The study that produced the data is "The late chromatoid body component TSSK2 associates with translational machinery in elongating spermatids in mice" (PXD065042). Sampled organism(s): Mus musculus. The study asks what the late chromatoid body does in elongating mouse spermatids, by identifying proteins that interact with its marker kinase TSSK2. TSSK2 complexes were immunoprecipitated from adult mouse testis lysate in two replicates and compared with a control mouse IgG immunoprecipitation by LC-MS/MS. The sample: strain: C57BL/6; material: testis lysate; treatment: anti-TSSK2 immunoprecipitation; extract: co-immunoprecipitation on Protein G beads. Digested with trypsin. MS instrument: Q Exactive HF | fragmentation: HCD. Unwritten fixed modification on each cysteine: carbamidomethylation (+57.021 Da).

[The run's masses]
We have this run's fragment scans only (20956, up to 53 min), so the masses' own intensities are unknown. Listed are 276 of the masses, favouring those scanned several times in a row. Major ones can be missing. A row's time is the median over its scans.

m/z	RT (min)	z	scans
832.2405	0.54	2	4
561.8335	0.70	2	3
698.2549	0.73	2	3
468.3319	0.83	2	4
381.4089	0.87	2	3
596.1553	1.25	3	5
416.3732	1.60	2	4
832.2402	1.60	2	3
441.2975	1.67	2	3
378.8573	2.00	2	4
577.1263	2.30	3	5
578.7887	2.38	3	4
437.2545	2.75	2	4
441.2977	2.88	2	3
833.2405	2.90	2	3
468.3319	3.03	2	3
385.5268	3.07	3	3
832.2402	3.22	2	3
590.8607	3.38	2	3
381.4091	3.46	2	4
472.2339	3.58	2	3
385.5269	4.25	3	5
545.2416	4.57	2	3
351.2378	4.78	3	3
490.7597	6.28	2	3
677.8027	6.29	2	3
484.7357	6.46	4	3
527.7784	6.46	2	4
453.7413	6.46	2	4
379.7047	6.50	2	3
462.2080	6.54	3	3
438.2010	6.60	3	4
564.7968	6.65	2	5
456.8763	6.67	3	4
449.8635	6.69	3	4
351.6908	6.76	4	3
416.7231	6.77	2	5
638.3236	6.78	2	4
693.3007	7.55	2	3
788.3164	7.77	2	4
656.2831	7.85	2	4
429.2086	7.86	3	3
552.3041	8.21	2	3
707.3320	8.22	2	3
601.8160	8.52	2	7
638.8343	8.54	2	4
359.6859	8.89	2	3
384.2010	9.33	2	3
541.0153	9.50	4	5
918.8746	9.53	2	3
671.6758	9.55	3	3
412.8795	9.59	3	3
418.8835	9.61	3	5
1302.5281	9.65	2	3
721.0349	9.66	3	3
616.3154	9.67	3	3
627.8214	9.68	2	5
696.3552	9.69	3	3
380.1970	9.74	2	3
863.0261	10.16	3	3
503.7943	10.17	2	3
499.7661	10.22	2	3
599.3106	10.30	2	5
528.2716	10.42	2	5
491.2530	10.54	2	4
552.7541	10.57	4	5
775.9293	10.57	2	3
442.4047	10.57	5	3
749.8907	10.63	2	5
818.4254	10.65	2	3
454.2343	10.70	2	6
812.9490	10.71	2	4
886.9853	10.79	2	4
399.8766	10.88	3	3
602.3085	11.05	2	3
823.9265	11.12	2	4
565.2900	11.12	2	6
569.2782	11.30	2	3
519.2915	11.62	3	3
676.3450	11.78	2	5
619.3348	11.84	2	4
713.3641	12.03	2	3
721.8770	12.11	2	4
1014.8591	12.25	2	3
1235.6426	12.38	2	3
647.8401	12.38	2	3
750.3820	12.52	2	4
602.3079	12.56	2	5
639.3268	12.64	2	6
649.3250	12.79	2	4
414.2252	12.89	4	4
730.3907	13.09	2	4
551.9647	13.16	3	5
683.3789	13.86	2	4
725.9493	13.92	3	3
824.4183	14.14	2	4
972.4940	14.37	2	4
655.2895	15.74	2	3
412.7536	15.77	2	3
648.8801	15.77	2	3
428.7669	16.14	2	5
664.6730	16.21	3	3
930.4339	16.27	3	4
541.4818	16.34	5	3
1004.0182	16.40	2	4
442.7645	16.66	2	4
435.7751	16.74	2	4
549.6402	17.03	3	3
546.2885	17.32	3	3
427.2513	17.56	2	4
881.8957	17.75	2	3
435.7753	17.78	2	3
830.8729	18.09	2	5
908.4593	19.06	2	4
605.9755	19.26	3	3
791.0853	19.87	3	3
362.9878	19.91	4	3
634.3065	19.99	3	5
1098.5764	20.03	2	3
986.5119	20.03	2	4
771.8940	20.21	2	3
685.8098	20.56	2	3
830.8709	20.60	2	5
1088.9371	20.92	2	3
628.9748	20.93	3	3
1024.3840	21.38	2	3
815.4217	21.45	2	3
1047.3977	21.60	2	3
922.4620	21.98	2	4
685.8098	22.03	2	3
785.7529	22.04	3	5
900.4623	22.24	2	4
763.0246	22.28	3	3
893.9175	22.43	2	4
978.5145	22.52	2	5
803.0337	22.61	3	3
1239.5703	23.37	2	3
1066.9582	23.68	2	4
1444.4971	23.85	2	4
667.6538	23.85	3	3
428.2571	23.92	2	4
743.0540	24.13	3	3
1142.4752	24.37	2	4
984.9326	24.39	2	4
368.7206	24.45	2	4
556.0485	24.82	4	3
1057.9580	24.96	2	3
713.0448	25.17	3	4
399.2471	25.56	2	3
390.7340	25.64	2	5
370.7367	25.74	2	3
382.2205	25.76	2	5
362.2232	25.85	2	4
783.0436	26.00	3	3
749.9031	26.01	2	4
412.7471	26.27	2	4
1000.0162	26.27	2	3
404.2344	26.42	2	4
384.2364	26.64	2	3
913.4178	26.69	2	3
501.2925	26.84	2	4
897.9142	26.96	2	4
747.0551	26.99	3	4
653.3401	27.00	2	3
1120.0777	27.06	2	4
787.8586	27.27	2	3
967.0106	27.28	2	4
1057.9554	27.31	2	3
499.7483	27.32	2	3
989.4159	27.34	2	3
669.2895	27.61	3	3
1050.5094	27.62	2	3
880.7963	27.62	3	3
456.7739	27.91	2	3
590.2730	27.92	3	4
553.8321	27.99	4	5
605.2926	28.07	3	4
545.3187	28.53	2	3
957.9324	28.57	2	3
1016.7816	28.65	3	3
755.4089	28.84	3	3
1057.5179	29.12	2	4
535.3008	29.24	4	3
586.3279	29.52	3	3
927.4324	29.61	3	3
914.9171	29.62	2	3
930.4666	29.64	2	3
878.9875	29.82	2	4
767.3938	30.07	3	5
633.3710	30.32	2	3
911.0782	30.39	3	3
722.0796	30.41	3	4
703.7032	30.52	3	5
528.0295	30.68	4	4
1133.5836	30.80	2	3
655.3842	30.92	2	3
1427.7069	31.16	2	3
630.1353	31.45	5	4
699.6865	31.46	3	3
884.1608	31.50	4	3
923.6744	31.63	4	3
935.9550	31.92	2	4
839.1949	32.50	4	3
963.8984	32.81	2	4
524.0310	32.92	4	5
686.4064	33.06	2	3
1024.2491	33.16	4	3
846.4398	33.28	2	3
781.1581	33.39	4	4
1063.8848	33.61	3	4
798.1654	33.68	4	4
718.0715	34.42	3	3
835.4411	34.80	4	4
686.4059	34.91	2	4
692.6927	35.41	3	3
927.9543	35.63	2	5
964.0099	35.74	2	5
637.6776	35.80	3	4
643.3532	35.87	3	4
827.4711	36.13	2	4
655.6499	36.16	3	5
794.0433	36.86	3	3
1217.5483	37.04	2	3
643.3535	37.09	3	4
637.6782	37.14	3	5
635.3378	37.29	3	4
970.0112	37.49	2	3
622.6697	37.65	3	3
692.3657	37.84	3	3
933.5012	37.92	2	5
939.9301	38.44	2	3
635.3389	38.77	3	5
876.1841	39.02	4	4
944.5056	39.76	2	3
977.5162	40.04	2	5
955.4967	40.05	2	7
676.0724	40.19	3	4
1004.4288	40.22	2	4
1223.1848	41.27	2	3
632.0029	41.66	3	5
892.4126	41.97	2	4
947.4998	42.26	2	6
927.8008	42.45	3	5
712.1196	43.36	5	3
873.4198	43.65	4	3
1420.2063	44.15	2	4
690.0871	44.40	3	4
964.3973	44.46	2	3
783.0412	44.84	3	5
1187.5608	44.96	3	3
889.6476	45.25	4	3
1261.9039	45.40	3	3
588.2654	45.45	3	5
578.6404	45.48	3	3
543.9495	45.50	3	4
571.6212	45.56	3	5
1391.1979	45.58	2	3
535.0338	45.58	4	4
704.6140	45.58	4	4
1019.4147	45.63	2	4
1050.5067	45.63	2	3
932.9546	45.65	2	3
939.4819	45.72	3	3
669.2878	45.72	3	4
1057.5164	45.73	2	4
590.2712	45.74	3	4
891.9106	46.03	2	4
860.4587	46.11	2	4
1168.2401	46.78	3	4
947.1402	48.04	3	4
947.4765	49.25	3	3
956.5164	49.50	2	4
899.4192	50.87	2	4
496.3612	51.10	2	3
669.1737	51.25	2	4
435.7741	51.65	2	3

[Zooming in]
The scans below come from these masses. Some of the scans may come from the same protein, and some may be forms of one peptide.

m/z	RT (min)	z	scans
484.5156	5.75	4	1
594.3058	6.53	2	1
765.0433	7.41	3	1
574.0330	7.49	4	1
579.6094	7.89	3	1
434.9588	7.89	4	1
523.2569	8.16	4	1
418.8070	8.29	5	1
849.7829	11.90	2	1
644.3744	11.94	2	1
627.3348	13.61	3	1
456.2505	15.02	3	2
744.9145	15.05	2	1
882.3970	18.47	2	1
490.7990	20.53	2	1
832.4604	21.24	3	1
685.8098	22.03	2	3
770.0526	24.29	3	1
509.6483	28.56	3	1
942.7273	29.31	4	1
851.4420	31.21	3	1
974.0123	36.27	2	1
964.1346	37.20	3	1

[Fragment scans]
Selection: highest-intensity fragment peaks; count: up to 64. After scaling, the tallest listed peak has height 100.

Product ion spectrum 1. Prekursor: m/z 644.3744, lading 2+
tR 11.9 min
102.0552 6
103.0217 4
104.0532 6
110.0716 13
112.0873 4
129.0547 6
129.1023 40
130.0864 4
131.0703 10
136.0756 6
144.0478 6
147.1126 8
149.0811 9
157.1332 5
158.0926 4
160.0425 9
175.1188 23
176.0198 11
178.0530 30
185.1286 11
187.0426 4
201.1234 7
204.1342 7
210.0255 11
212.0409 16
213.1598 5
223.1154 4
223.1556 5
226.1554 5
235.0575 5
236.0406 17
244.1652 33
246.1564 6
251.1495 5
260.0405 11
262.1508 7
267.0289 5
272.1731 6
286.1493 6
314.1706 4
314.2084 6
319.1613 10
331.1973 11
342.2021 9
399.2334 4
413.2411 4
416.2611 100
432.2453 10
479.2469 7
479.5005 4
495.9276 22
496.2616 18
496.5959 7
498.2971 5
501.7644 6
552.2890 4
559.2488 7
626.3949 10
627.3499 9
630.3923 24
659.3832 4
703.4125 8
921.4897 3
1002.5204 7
Leading candidate: none found

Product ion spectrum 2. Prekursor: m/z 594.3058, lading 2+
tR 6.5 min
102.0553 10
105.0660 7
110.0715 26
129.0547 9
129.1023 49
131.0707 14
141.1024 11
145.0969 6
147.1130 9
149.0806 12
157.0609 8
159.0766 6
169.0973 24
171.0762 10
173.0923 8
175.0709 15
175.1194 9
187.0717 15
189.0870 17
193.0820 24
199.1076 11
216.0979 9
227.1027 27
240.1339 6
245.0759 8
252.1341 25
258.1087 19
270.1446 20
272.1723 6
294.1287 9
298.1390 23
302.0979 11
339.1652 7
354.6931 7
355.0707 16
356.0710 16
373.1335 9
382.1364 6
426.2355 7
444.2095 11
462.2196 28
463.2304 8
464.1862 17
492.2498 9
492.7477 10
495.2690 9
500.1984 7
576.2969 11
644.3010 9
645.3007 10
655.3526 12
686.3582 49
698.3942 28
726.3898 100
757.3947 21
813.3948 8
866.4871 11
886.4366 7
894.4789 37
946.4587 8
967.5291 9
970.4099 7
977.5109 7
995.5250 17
Leading candidate: ARPATASAPATSS
Confidence: highly likely, 90%
Annotation: {"175.0709": "y2-H2O", "193.0820": "y2", "240.1339": "int APA", "252.1341": "int PAT-H2O", "270.1446": "int PAT", "294.1287": "y3", "354.6931": "b8-H2O++", "444.2095": "y5-H2O", "462.2196": "y5", "655.3526": "b7", "698.3942": "a8", "726.3898": "b8", "866.4871": "a10", "894.4789": "b10", "967.5291": "a11", "977.5109": "b11-H2O", "995.5250": "b11"}

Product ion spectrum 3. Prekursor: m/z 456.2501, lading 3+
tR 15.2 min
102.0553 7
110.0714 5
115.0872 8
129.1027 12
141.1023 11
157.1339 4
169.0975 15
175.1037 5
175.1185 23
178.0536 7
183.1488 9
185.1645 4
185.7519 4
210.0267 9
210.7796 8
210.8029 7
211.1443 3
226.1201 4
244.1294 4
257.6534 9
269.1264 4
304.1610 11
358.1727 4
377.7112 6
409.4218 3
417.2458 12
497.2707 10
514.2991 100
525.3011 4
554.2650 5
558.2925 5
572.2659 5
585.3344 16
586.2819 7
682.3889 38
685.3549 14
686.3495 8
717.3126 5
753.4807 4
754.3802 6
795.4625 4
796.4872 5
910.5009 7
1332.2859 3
Leading candidate: no confident match

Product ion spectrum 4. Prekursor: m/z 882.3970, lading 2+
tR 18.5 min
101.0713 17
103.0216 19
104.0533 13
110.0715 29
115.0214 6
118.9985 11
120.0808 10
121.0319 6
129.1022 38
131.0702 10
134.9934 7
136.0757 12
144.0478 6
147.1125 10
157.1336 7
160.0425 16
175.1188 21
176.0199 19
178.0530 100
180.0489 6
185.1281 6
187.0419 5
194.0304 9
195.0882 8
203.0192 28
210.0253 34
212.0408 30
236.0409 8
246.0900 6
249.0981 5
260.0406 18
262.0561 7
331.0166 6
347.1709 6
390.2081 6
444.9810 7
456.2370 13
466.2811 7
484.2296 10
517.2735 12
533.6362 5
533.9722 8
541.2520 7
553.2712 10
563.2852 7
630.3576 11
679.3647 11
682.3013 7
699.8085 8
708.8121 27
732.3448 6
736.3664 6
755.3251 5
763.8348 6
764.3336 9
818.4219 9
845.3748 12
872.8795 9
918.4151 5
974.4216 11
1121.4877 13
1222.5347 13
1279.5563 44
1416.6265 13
Leading candidate: none found
Seems to contain ions of: FAQHGTFEYEYSQR [z=2] - y1 175.1188, b3 347.1709, y3 390.2081, b4 484.2296, b5 541.2520, y4 553.2712, y6 845.3748, b8 918.4151, y7 974.4216, y8 1121.4877, y9 1222.5347, y10 1279.5563, y11 1416.6265

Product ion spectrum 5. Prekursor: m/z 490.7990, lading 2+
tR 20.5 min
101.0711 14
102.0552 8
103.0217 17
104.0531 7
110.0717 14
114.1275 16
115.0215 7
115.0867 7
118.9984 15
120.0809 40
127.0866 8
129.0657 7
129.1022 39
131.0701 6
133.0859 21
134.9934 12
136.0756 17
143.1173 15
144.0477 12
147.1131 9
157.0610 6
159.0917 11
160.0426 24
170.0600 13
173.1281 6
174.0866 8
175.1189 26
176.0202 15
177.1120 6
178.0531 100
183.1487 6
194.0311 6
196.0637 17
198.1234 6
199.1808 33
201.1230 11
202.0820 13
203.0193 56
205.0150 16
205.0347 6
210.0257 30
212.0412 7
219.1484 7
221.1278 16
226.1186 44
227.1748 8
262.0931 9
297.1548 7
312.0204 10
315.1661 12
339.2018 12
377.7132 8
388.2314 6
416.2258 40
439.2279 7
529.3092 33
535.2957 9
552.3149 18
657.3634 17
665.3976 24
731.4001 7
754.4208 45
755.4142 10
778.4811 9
Leading candidate: LLPQLPSGR
Confidence: almost certain, 99%
Annotation: {"101.0711": "immonium Q", "175.1189": "y1", "199.1808": "a2", "227.1748": "b2", "377.7132": "y7++", "416.2258": "y4", "529.3092": "y5", "657.3634": "y6", "754.4208": "y7"}

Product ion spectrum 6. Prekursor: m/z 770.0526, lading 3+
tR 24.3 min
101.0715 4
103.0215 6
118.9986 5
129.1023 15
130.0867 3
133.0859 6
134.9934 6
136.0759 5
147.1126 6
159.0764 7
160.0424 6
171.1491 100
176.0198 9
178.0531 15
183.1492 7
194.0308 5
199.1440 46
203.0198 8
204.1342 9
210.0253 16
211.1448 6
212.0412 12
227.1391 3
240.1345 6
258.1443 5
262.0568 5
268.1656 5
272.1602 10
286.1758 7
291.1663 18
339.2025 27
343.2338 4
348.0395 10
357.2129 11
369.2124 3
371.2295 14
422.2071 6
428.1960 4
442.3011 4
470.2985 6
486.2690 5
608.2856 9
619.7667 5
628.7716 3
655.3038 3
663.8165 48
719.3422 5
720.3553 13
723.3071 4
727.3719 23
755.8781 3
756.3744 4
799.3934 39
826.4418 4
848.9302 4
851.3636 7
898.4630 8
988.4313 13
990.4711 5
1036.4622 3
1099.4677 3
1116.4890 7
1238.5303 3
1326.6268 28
Leading candidate: APGMAPQMEQQSLLVPGSPGGQK
Confidence: about even, 60%
Close rivals: something else - about even, 40%
Annotation: {"101.0715": "immonium Q", "129.1023": "y1-H2O", "130.0867": "y1-NH3", "147.1126": "y1", "258.1443": "y2-NH3", "428.1960": "b5", "486.2690": "y5", "727.3719": "y8", "826.4418": "y9", "1238.5303": "b12-H2O"}

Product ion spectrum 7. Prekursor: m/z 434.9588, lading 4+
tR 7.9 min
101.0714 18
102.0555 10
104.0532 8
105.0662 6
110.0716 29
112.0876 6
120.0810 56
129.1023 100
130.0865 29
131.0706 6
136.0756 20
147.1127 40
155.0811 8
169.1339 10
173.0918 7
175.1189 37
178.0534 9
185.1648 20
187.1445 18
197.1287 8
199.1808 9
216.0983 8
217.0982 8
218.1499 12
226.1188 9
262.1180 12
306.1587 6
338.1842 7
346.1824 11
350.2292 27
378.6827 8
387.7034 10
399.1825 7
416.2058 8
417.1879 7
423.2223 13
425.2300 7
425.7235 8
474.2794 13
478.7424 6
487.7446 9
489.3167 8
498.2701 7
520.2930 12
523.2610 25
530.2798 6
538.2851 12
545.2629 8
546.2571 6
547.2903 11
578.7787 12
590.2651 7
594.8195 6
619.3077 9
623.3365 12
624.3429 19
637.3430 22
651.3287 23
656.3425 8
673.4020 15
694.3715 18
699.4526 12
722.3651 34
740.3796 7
Leading candidate: FNSQSQAEAHYKGNR
Confidence: almost certain, 99%
Annotation: {"101.0714": "immonium Q", "102.0555": "immonium E", "110.0716": "immonium H", "112.0876": "immonium R-NH3", "120.0810": "immonium F", "136.0756": "immonium Y", "175.1189": "y1", "262.1180": "b2", "346.1824": "y3", "387.7034": "y6++", "423.2223": "y7++", "474.2794": "y4", "478.7424": "y8-H2O++", "487.7446": "y8++", "523.2610": "y9++", "578.7787": "y10-NH3++", "637.3430": "y5"}

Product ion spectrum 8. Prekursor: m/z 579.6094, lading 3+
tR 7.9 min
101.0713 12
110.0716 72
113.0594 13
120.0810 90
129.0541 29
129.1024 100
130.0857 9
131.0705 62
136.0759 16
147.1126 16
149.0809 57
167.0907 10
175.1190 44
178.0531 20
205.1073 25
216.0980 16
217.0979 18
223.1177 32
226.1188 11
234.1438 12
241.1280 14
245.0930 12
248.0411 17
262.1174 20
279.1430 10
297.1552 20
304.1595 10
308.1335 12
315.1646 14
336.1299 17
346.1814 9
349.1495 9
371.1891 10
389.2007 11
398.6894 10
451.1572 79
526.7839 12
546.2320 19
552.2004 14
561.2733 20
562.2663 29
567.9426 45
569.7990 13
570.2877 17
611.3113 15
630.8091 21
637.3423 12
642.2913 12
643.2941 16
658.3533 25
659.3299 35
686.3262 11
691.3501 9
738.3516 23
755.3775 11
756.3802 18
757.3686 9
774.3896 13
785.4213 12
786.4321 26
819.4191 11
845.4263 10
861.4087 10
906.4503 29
Same neutral mass as scan 7, at another charge and at about the same time. The peaks in common include that scan's b2, y1, y3 and y5.
Leading candidate: FNSQSQAEAHYKGNR
Confidence: almost certain, 99%
Annotation: {"101.0713": "immonium Q", "110.0716": "immonium H", "120.0810": "immonium F", "136.0759": "immonium Y", "175.1190": "y1", "245.0930": "b2-NH3", "262.1174": "b2", "346.1814": "y3", "349.1495": "b3", "546.2320": "b5-H2O", "630.8091": "y11++", "637.3423": "y5", "686.3262": "y12-NH3++", "738.3516": "y13++", "757.3686": "y6-NH3", "774.3896": "y6", "845.4263": "y7"}

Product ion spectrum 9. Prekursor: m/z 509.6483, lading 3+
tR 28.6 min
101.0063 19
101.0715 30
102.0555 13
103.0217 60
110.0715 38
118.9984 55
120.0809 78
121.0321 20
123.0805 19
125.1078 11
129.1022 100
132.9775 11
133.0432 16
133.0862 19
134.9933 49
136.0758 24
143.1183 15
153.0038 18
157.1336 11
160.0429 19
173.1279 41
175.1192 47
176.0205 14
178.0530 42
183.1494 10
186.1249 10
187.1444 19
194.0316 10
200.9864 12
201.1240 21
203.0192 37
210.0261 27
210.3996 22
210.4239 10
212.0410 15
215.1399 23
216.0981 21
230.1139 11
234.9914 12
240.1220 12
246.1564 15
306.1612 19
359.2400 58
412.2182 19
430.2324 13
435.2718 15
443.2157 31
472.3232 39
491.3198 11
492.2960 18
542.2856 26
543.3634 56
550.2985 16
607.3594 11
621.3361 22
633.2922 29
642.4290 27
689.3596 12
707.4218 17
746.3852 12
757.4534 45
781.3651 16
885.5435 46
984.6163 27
Leading candidate: LSQTLVKDVAILAR
Confidence: almost certain, 99%
Annotation: {"101.0715": "immonium Q", "173.1279": "a2", "175.1192": "y1", "201.1240": "b2", "246.1564": "y2", "359.2400": "y3", "412.2182": "b4-H2O", "430.2324": "b4", "472.3232": "y4", "543.3634": "y5", "642.4290": "y6", "707.4218": "y13++", "757.4534": "y7", "885.5435": "y8", "984.6163": "y9"}

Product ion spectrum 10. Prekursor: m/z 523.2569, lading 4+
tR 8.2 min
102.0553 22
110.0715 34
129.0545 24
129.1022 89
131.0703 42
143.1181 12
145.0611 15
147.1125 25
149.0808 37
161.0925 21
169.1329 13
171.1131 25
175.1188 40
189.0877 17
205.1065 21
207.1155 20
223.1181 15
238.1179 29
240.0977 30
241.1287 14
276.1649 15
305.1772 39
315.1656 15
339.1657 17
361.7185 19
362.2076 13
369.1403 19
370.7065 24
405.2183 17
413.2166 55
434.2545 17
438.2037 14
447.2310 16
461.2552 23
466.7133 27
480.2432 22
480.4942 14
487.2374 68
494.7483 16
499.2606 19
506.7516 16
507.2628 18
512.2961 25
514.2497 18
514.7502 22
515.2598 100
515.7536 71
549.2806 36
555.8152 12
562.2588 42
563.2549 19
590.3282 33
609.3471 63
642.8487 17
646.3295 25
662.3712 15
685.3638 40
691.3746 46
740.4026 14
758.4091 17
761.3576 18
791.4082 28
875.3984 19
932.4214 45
Leading candidate: DGPGDDRHSTKSDLPVHTR
Confidence: highly likely, 90%
Annotation: {"110.0715": "immonium H", "145.0611": "a2", "175.1188": "y1", "207.1155": "y3++", "276.1649": "y2", "305.1772": "y5++", "361.7185": "y6++", "480.2432": "y17++++", "480.4942": "y17++++ isotope", "512.2961": "y4", "609.3471": "y5", "758.4091": "y13-H2O++"}

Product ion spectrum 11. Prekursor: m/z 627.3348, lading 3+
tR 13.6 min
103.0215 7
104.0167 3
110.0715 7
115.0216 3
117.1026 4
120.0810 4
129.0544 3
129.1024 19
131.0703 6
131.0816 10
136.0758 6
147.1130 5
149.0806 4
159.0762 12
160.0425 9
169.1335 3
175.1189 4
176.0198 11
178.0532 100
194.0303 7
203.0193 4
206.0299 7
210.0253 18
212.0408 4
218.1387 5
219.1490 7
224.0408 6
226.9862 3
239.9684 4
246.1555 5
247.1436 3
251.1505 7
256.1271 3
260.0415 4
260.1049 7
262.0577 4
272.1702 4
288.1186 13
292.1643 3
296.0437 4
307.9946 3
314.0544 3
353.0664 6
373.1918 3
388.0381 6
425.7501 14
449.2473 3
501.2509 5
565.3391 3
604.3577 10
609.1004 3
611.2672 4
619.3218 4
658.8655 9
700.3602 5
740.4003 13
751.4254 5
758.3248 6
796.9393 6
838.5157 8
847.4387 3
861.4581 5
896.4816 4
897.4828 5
Leading candidate: SAELYSTSRKPTIAEAR
Confidence: highly likely, 90%
Annotation: {"131.0816": "a2", "136.0758": "immonium Y", "159.0762": "b2", "175.1189": "y1", "246.1555": "y2", "288.1186": "b3", "658.8655": "y12++", "740.4003": "y13++", "796.9393": "y14++", "861.4581": "y15++"}

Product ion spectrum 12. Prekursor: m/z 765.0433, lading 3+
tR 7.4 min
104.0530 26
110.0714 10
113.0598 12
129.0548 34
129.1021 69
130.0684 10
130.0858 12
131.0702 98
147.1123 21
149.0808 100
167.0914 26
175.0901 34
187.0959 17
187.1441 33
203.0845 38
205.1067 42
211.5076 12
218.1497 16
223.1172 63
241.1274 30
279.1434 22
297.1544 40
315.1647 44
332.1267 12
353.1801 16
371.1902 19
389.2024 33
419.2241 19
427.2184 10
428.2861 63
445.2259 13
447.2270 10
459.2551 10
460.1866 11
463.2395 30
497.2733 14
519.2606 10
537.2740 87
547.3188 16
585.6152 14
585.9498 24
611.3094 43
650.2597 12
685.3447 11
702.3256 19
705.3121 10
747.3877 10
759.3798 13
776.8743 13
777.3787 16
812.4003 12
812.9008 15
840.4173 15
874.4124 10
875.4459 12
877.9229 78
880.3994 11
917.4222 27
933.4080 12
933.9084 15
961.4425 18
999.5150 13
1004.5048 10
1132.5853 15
Leading candidate: TLKGHKHEDGTQSDSEDPLAK
Confidence: highly likely, 90%
Annotation: {"110.0714": "immonium H", "129.1021": "y1-H2O", "130.0858": "y1-NH3", "147.1123": "y1", "187.1441": "a2", "218.1497": "y2", "371.1902": "y7-H2O++", "428.2861": "y4", "759.3798": "y7", "874.4124": "y8", "933.4080": "b17++", "933.9084": "b17++ isotope", "961.4425": "y9"}

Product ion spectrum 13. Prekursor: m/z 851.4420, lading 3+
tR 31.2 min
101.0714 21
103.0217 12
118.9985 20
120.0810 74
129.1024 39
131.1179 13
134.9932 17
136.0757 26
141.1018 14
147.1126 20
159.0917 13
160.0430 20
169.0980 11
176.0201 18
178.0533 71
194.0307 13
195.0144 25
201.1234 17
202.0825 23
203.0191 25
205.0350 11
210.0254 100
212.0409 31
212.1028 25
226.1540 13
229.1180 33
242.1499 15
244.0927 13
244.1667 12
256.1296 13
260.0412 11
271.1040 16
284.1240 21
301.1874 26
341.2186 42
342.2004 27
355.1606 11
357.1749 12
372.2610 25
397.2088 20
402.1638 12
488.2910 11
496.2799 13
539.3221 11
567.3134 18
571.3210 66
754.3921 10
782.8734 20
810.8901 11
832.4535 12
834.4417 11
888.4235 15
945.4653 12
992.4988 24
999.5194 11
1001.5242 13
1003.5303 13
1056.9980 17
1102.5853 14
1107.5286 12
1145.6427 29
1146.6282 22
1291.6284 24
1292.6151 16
Leading candidate: APGELVPTSFFIGDQNGEATFPKK isolated at M+2
Confidence: more likely than not, 80%
Close rivals: something else - less likely, 20%
Annotation: {"101.0714": "immonium Q", "120.0810": "immonium F", "129.1024": "y1-H2O", "141.1018": "a2", "147.1126": "y1", "169.0980": "b2", "355.1606": "b4", "372.2610": "y3", "539.3221": "a6", "567.3134": "b6", "834.4417": "b9-H2O", "992.4988": "y18++", "999.5194": "b10", "1291.6284": "y12"}

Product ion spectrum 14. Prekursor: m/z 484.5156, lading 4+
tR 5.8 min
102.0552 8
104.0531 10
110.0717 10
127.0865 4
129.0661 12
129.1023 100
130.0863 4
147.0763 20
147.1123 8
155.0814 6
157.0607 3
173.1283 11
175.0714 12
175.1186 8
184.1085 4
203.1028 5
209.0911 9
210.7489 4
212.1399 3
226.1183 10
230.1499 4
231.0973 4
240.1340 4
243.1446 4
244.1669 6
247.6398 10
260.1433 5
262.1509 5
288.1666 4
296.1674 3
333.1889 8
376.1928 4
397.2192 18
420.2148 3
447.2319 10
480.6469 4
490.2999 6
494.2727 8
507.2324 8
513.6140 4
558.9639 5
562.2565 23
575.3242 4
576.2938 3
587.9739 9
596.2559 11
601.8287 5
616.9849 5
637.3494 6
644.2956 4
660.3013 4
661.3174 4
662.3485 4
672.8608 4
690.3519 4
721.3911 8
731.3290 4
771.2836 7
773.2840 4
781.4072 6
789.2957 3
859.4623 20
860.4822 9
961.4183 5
Leading candidate: NKPGPPAANTKPNSAGSAKK
Confidence: highly likely, 90%
Annotation: {"129.1023": "y1-H2O", "130.0863": "y1-NH3", "147.1123": "y1", "226.1183": "b2-NH3", "240.1340": "int PAA", "243.1446": "b2", "247.6398": "b5++", "296.1674": "b6++", "397.2192": "b4", "490.2999": "y5", "494.2727": "b5", "513.6140": "y16+++", "601.8287": "y12++", "637.3494": "y13++", "672.8608": "y14++", "721.3911": "y15++", "859.4623": "y9"}

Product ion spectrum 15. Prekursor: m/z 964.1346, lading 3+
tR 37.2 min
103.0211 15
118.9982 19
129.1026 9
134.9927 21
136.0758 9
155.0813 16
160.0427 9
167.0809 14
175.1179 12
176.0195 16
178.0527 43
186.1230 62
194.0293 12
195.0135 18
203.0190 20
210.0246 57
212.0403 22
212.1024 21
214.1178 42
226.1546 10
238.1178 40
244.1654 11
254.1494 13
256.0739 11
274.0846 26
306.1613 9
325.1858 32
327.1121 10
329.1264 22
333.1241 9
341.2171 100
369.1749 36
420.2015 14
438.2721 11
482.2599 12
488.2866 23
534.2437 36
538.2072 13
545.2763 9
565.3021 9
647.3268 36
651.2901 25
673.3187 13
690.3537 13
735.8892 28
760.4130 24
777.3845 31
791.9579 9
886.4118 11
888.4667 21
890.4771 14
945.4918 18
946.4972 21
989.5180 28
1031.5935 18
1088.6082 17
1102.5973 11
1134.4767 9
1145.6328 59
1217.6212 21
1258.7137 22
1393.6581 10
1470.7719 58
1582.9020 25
Leading candidate: unassigned

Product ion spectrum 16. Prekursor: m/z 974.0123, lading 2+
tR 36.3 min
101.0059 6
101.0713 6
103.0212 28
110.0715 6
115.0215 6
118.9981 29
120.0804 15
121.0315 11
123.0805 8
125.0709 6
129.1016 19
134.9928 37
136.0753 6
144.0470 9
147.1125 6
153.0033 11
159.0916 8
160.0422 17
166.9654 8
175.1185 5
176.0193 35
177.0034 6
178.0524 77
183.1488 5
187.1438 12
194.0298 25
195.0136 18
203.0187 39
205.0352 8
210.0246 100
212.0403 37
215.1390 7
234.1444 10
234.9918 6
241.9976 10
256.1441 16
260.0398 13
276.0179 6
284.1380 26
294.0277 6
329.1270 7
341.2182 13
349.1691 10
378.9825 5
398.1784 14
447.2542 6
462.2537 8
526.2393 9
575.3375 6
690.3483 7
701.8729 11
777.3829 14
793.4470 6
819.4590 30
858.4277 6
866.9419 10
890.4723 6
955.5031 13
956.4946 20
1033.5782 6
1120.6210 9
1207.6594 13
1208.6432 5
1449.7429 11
Leading candidate: TLPWNQSSTLPFLLDSK
Confidence: almost certain, 99%
Annotation: {"101.0713": "immonium Q", "120.0804": "immonium F", "129.1016": "y1-H2O", "147.1125": "y1", "159.0916": "immonium W", "187.1438": "a2", "215.1390": "b2", "234.1444": "y2", "349.1691": "y3", "462.2537": "y4", "575.3375": "y5", "819.4590": "y7", "858.4277": "y15-NH3++", "866.9419": "y15++", "1033.5782": "y9", "1120.6210": "y10", "1207.6594": "y11", "1449.7429": "y13"}

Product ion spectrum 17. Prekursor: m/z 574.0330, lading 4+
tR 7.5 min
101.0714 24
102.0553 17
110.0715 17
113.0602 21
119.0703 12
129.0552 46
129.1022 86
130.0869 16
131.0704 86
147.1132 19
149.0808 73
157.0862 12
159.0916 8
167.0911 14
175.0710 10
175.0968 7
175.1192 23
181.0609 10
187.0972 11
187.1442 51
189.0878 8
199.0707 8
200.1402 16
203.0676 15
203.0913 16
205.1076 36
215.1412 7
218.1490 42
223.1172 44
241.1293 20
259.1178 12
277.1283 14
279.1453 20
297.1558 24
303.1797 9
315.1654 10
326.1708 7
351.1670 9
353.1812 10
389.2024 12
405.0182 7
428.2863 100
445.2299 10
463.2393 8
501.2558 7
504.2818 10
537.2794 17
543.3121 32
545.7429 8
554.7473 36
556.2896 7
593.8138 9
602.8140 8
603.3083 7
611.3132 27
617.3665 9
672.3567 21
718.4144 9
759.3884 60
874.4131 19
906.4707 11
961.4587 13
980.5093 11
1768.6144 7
Same neutral mass as scan 12, at another charge and at about the same time. Recurring here: that scan's y1, y2, y4, y7, y8 and y9.
Leading candidate: TLKGHKHEDGTQSDSEDPLAK
Confidence: almost certain, 99%
Annotation: {"101.0714": "immonium Q", "102.0553": "immonium E", "110.0715": "immonium H", "129.1022": "y1-H2O", "130.0869": "y1-NH3", "147.1132": "y1", "187.1442": "a2", "200.1402": "y2-H2O", "215.1412": "b2", "218.1490": "y2", "326.1708": "int DPL", "428.2863": "y4", "543.3121": "y5", "602.8140": "b11++", "672.3567": "y6", "759.3884": "y7", "874.4131": "y8", "961.4587": "y9"}

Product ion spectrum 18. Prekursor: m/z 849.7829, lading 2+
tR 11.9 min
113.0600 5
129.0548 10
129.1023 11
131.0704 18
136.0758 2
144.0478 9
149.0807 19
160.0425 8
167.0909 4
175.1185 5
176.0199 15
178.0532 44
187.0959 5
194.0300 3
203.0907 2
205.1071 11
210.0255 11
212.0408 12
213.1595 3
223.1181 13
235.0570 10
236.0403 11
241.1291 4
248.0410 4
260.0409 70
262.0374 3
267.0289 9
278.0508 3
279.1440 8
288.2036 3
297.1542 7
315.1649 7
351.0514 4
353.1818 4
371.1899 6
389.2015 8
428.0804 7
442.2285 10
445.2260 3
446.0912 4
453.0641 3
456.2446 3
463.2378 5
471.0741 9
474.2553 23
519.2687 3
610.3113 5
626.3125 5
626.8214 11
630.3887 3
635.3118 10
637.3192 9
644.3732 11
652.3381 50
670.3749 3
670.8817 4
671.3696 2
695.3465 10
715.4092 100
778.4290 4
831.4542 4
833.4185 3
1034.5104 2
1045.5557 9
Leading candidate: no peptide assigned

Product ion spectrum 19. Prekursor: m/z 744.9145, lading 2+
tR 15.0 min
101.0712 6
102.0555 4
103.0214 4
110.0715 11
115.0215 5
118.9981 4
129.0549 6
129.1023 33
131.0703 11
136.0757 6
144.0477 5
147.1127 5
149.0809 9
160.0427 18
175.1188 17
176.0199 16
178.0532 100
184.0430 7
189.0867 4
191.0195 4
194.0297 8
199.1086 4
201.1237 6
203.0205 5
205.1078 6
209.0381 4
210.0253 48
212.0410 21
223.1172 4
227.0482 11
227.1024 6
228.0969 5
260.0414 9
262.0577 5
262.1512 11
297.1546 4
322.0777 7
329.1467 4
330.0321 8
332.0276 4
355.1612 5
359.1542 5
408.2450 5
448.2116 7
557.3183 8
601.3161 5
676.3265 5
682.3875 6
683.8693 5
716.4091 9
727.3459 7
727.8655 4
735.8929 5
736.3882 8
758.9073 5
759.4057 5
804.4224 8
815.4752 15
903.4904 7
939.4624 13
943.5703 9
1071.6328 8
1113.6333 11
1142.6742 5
Leading candidate: SSATAQKVQQALTR
Confidence: highly likely, 90%
Annotation: {"101.0712": "immonium Q", "175.1188": "y1", "228.0969": "b3-H2O", "329.1467": "b4-H2O", "408.2450": "y7++", "716.4091": "y6", "735.8929": "precursor-H2O++", "736.3882": "precursor-NH3++", "815.4752": "y7", "943.5703": "y8", "1071.6328": "y9", "1142.6742": "y10"}

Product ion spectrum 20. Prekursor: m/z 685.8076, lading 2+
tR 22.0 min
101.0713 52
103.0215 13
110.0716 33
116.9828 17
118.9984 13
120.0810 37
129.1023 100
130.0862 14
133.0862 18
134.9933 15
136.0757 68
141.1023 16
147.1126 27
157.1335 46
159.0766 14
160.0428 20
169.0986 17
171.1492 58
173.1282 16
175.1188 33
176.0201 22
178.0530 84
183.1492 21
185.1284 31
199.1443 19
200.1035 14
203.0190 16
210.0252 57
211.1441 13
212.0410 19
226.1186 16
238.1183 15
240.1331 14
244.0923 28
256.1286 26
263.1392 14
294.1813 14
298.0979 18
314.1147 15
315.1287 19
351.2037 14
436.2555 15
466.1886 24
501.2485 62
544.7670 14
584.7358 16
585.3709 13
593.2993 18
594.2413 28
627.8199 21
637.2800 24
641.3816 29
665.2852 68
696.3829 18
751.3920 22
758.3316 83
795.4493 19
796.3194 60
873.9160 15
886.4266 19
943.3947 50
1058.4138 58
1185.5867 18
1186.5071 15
Leading candidate: LAQDFMAQCMR
Confidence: almost certain, 99%
Annotation: {"101.0713": "immonium Q", "120.0810": "immonium F", "157.1335": "a2", "175.1188": "y1", "185.1284": "b2", "315.1287": "int AQD", "466.1886": "y3", "584.7358": "y9-H2O++", "594.2413": "y4", "665.2852": "y5", "796.3194": "y6", "943.3947": "y7", "1058.4138": "y8"}

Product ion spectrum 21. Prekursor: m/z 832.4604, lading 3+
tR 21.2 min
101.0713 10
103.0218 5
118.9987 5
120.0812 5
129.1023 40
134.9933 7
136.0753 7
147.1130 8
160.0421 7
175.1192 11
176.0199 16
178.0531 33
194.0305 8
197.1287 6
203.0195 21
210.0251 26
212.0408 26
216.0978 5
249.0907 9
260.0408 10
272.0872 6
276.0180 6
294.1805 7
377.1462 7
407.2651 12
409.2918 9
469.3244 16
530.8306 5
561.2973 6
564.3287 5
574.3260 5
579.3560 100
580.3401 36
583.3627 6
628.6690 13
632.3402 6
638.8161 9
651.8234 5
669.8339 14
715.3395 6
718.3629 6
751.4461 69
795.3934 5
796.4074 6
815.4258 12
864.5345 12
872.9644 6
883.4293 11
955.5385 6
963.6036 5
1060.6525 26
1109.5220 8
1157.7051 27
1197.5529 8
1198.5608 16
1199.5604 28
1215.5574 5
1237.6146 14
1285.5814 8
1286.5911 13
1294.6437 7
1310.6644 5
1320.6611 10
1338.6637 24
Leading candidate: DSSPATRPAPEKTPPVLPAPLTPR
Confidence: highly likely, 90%
Annotation: {"175.1192": "y1", "197.1287": "int PV", "272.0872": "b3-H2O", "294.1805": "int PPV", "407.2651": "int PPVL", "530.8306": "y10++", "579.3560": "y11++", "583.3627": "y5", "669.8339": "b13++", "715.3395": "b7", "718.3629": "b14++", "751.4461": "y7", "864.5345": "y8", "872.9644": "b17++", "883.4293": "b9", "963.6036": "y9", "1060.6525": "y10", "1109.5220": "b11", "1157.7051": "y11", "1237.6146": "b12", "1310.6644": "a13", "1320.6611": "b13-H2O", "1338.6637": "b13"}
Another precursor seems to contribute: M[Oxidation]TQSPSSMYASLGER [z=2] - b2 249.0907, b3 377.1462, y5 561.2973, y6 632.3402, y11 1197.5529

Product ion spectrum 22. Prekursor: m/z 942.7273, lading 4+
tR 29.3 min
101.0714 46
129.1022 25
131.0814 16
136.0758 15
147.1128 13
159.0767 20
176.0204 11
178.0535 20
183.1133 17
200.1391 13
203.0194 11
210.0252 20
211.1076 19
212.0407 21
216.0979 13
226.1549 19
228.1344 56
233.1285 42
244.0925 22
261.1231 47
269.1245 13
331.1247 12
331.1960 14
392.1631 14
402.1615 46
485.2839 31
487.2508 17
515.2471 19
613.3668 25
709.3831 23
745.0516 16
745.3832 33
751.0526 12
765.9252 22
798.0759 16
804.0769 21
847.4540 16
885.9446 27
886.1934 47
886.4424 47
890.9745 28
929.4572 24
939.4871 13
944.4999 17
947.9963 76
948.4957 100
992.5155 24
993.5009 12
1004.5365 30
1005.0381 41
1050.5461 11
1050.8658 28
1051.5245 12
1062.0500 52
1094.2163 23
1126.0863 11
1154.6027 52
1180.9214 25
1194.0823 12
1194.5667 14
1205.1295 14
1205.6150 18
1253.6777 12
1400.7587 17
Leading candidate: INPYMSSPCHIEMILTEKEQIVPKPEEEVAQK
Confidence: highly likely, 90%
Annotation: {"101.0714": "immonium Q", "129.1022": "y1-H2O", "136.0758": "immonium Y", "147.1128": "y1", "200.1391": "a2", "211.1076": "b2-NH3", "228.1344": "b2", "885.9446": "y30++++", "886.1934": "y30++++ isotope", "886.4424": "y30++++ 2nd isotope", "929.4572": "y8", "992.5155": "y25+++", "1050.5461": "y27+++", "1094.2163": "y28+++", "1154.6027": "y10", "1180.9214": "y30+++", "1253.6777": "y11"}

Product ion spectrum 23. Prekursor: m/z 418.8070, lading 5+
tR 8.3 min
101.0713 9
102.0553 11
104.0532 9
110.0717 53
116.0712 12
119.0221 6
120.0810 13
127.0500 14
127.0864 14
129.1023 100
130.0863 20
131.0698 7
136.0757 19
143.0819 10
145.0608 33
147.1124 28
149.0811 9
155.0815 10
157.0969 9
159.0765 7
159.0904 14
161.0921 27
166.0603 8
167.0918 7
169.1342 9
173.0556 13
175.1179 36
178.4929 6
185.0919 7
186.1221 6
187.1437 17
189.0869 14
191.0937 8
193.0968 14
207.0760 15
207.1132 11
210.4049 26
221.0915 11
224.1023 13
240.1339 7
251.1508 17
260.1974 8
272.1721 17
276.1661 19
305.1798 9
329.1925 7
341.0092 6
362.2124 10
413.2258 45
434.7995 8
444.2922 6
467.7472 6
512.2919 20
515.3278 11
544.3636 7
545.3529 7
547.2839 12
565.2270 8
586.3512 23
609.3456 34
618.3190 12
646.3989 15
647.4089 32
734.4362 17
Same neutral mass as scan 10, in a different charge state and at about the same time. Recurring here: scan 10's y1, y2, y3++, y4, y5 and y5++.
Leading candidate: DGPGDDRHSTKSDLPVHTR
Confidence: highly likely, 90%
Annotation: {"110.0717": "immonium H", "145.0608": "a2", "173.0556": "b2", "175.1179": "y1", "207.1132": "y3++", "276.1661": "y2", "305.1798": "y5++", "413.2258": "y3", "512.2919": "y4", "609.3456": "y5"}

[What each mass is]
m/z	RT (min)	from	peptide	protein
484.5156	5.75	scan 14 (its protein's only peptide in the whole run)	NKPGPPAANTKPNSAGSAKK	Ccdc13 (rests on one peptide)
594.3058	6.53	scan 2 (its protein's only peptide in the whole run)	ARPATASAPATSS	Nsmce3 (rests on one peptide)
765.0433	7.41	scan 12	TLKGHKHEDGTQSDSEDPLAK	Cep170b
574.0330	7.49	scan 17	TLKGHKHEDGTQSDSEDPLAK	Cep170b
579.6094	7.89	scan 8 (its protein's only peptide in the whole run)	FNSQSQAEAHYKGNR	Znf385a (rests on one peptide)
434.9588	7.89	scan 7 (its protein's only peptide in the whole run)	FNSQSQAEAHYKGNR	Znf385a (rests on one peptide)
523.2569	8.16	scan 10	DGPGDDRHSTKSDLPVHTR	Cep170b
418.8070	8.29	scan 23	DGPGDDRHSTKSDLPVHTR	Cep170b
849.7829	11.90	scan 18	unlabelled	-
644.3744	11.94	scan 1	unlabelled	-
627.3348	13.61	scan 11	SAELYSTSRKPTIAEAR	Cep170b
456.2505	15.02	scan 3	unlabelled	-
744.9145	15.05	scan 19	SSATAQKVQQALTR	Cep170b
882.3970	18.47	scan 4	unlabelled	-
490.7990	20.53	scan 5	LLPQLPSGR	Cep170b
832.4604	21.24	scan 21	DSSPATRPAPEKTPPVLPAPLTPR	Cep170b
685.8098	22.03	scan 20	LAQDFMAQCMR	Cep170b
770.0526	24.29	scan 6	APGMAPQMEQQSLLVPGSPGGQK (uncertain)	Cep170b, if the peptide is right
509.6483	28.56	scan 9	LSQTLVKDVAILAR	Cep170b
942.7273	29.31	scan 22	INPYMSSPCHIEMILTEKEQIVPKPEEEVAQK	Rpl17
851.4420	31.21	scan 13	APGELVPTSFFIGDQNGEATFPKK isolated at M+2 (uncertain)	Cep170b, if the peptide is right
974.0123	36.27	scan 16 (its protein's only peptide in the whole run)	TLPWNQSSTLPFLLDSK	Card10 (rests on one peptide)
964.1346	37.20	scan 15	unlabelled	-

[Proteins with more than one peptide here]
- Scans 5, 9, 10, 11, 12, 17, 19, 20, 21 and 23: 8 peptides of Centrosomal protein of 170 kDa protein B (Cep170b, Q80U49). These scans cover residues 329-368, 497-531, 698-706, 1085-1098, 1186-1202 and 1314-1327 of its 1574 residues. Scans 6 and 13 may belong here too.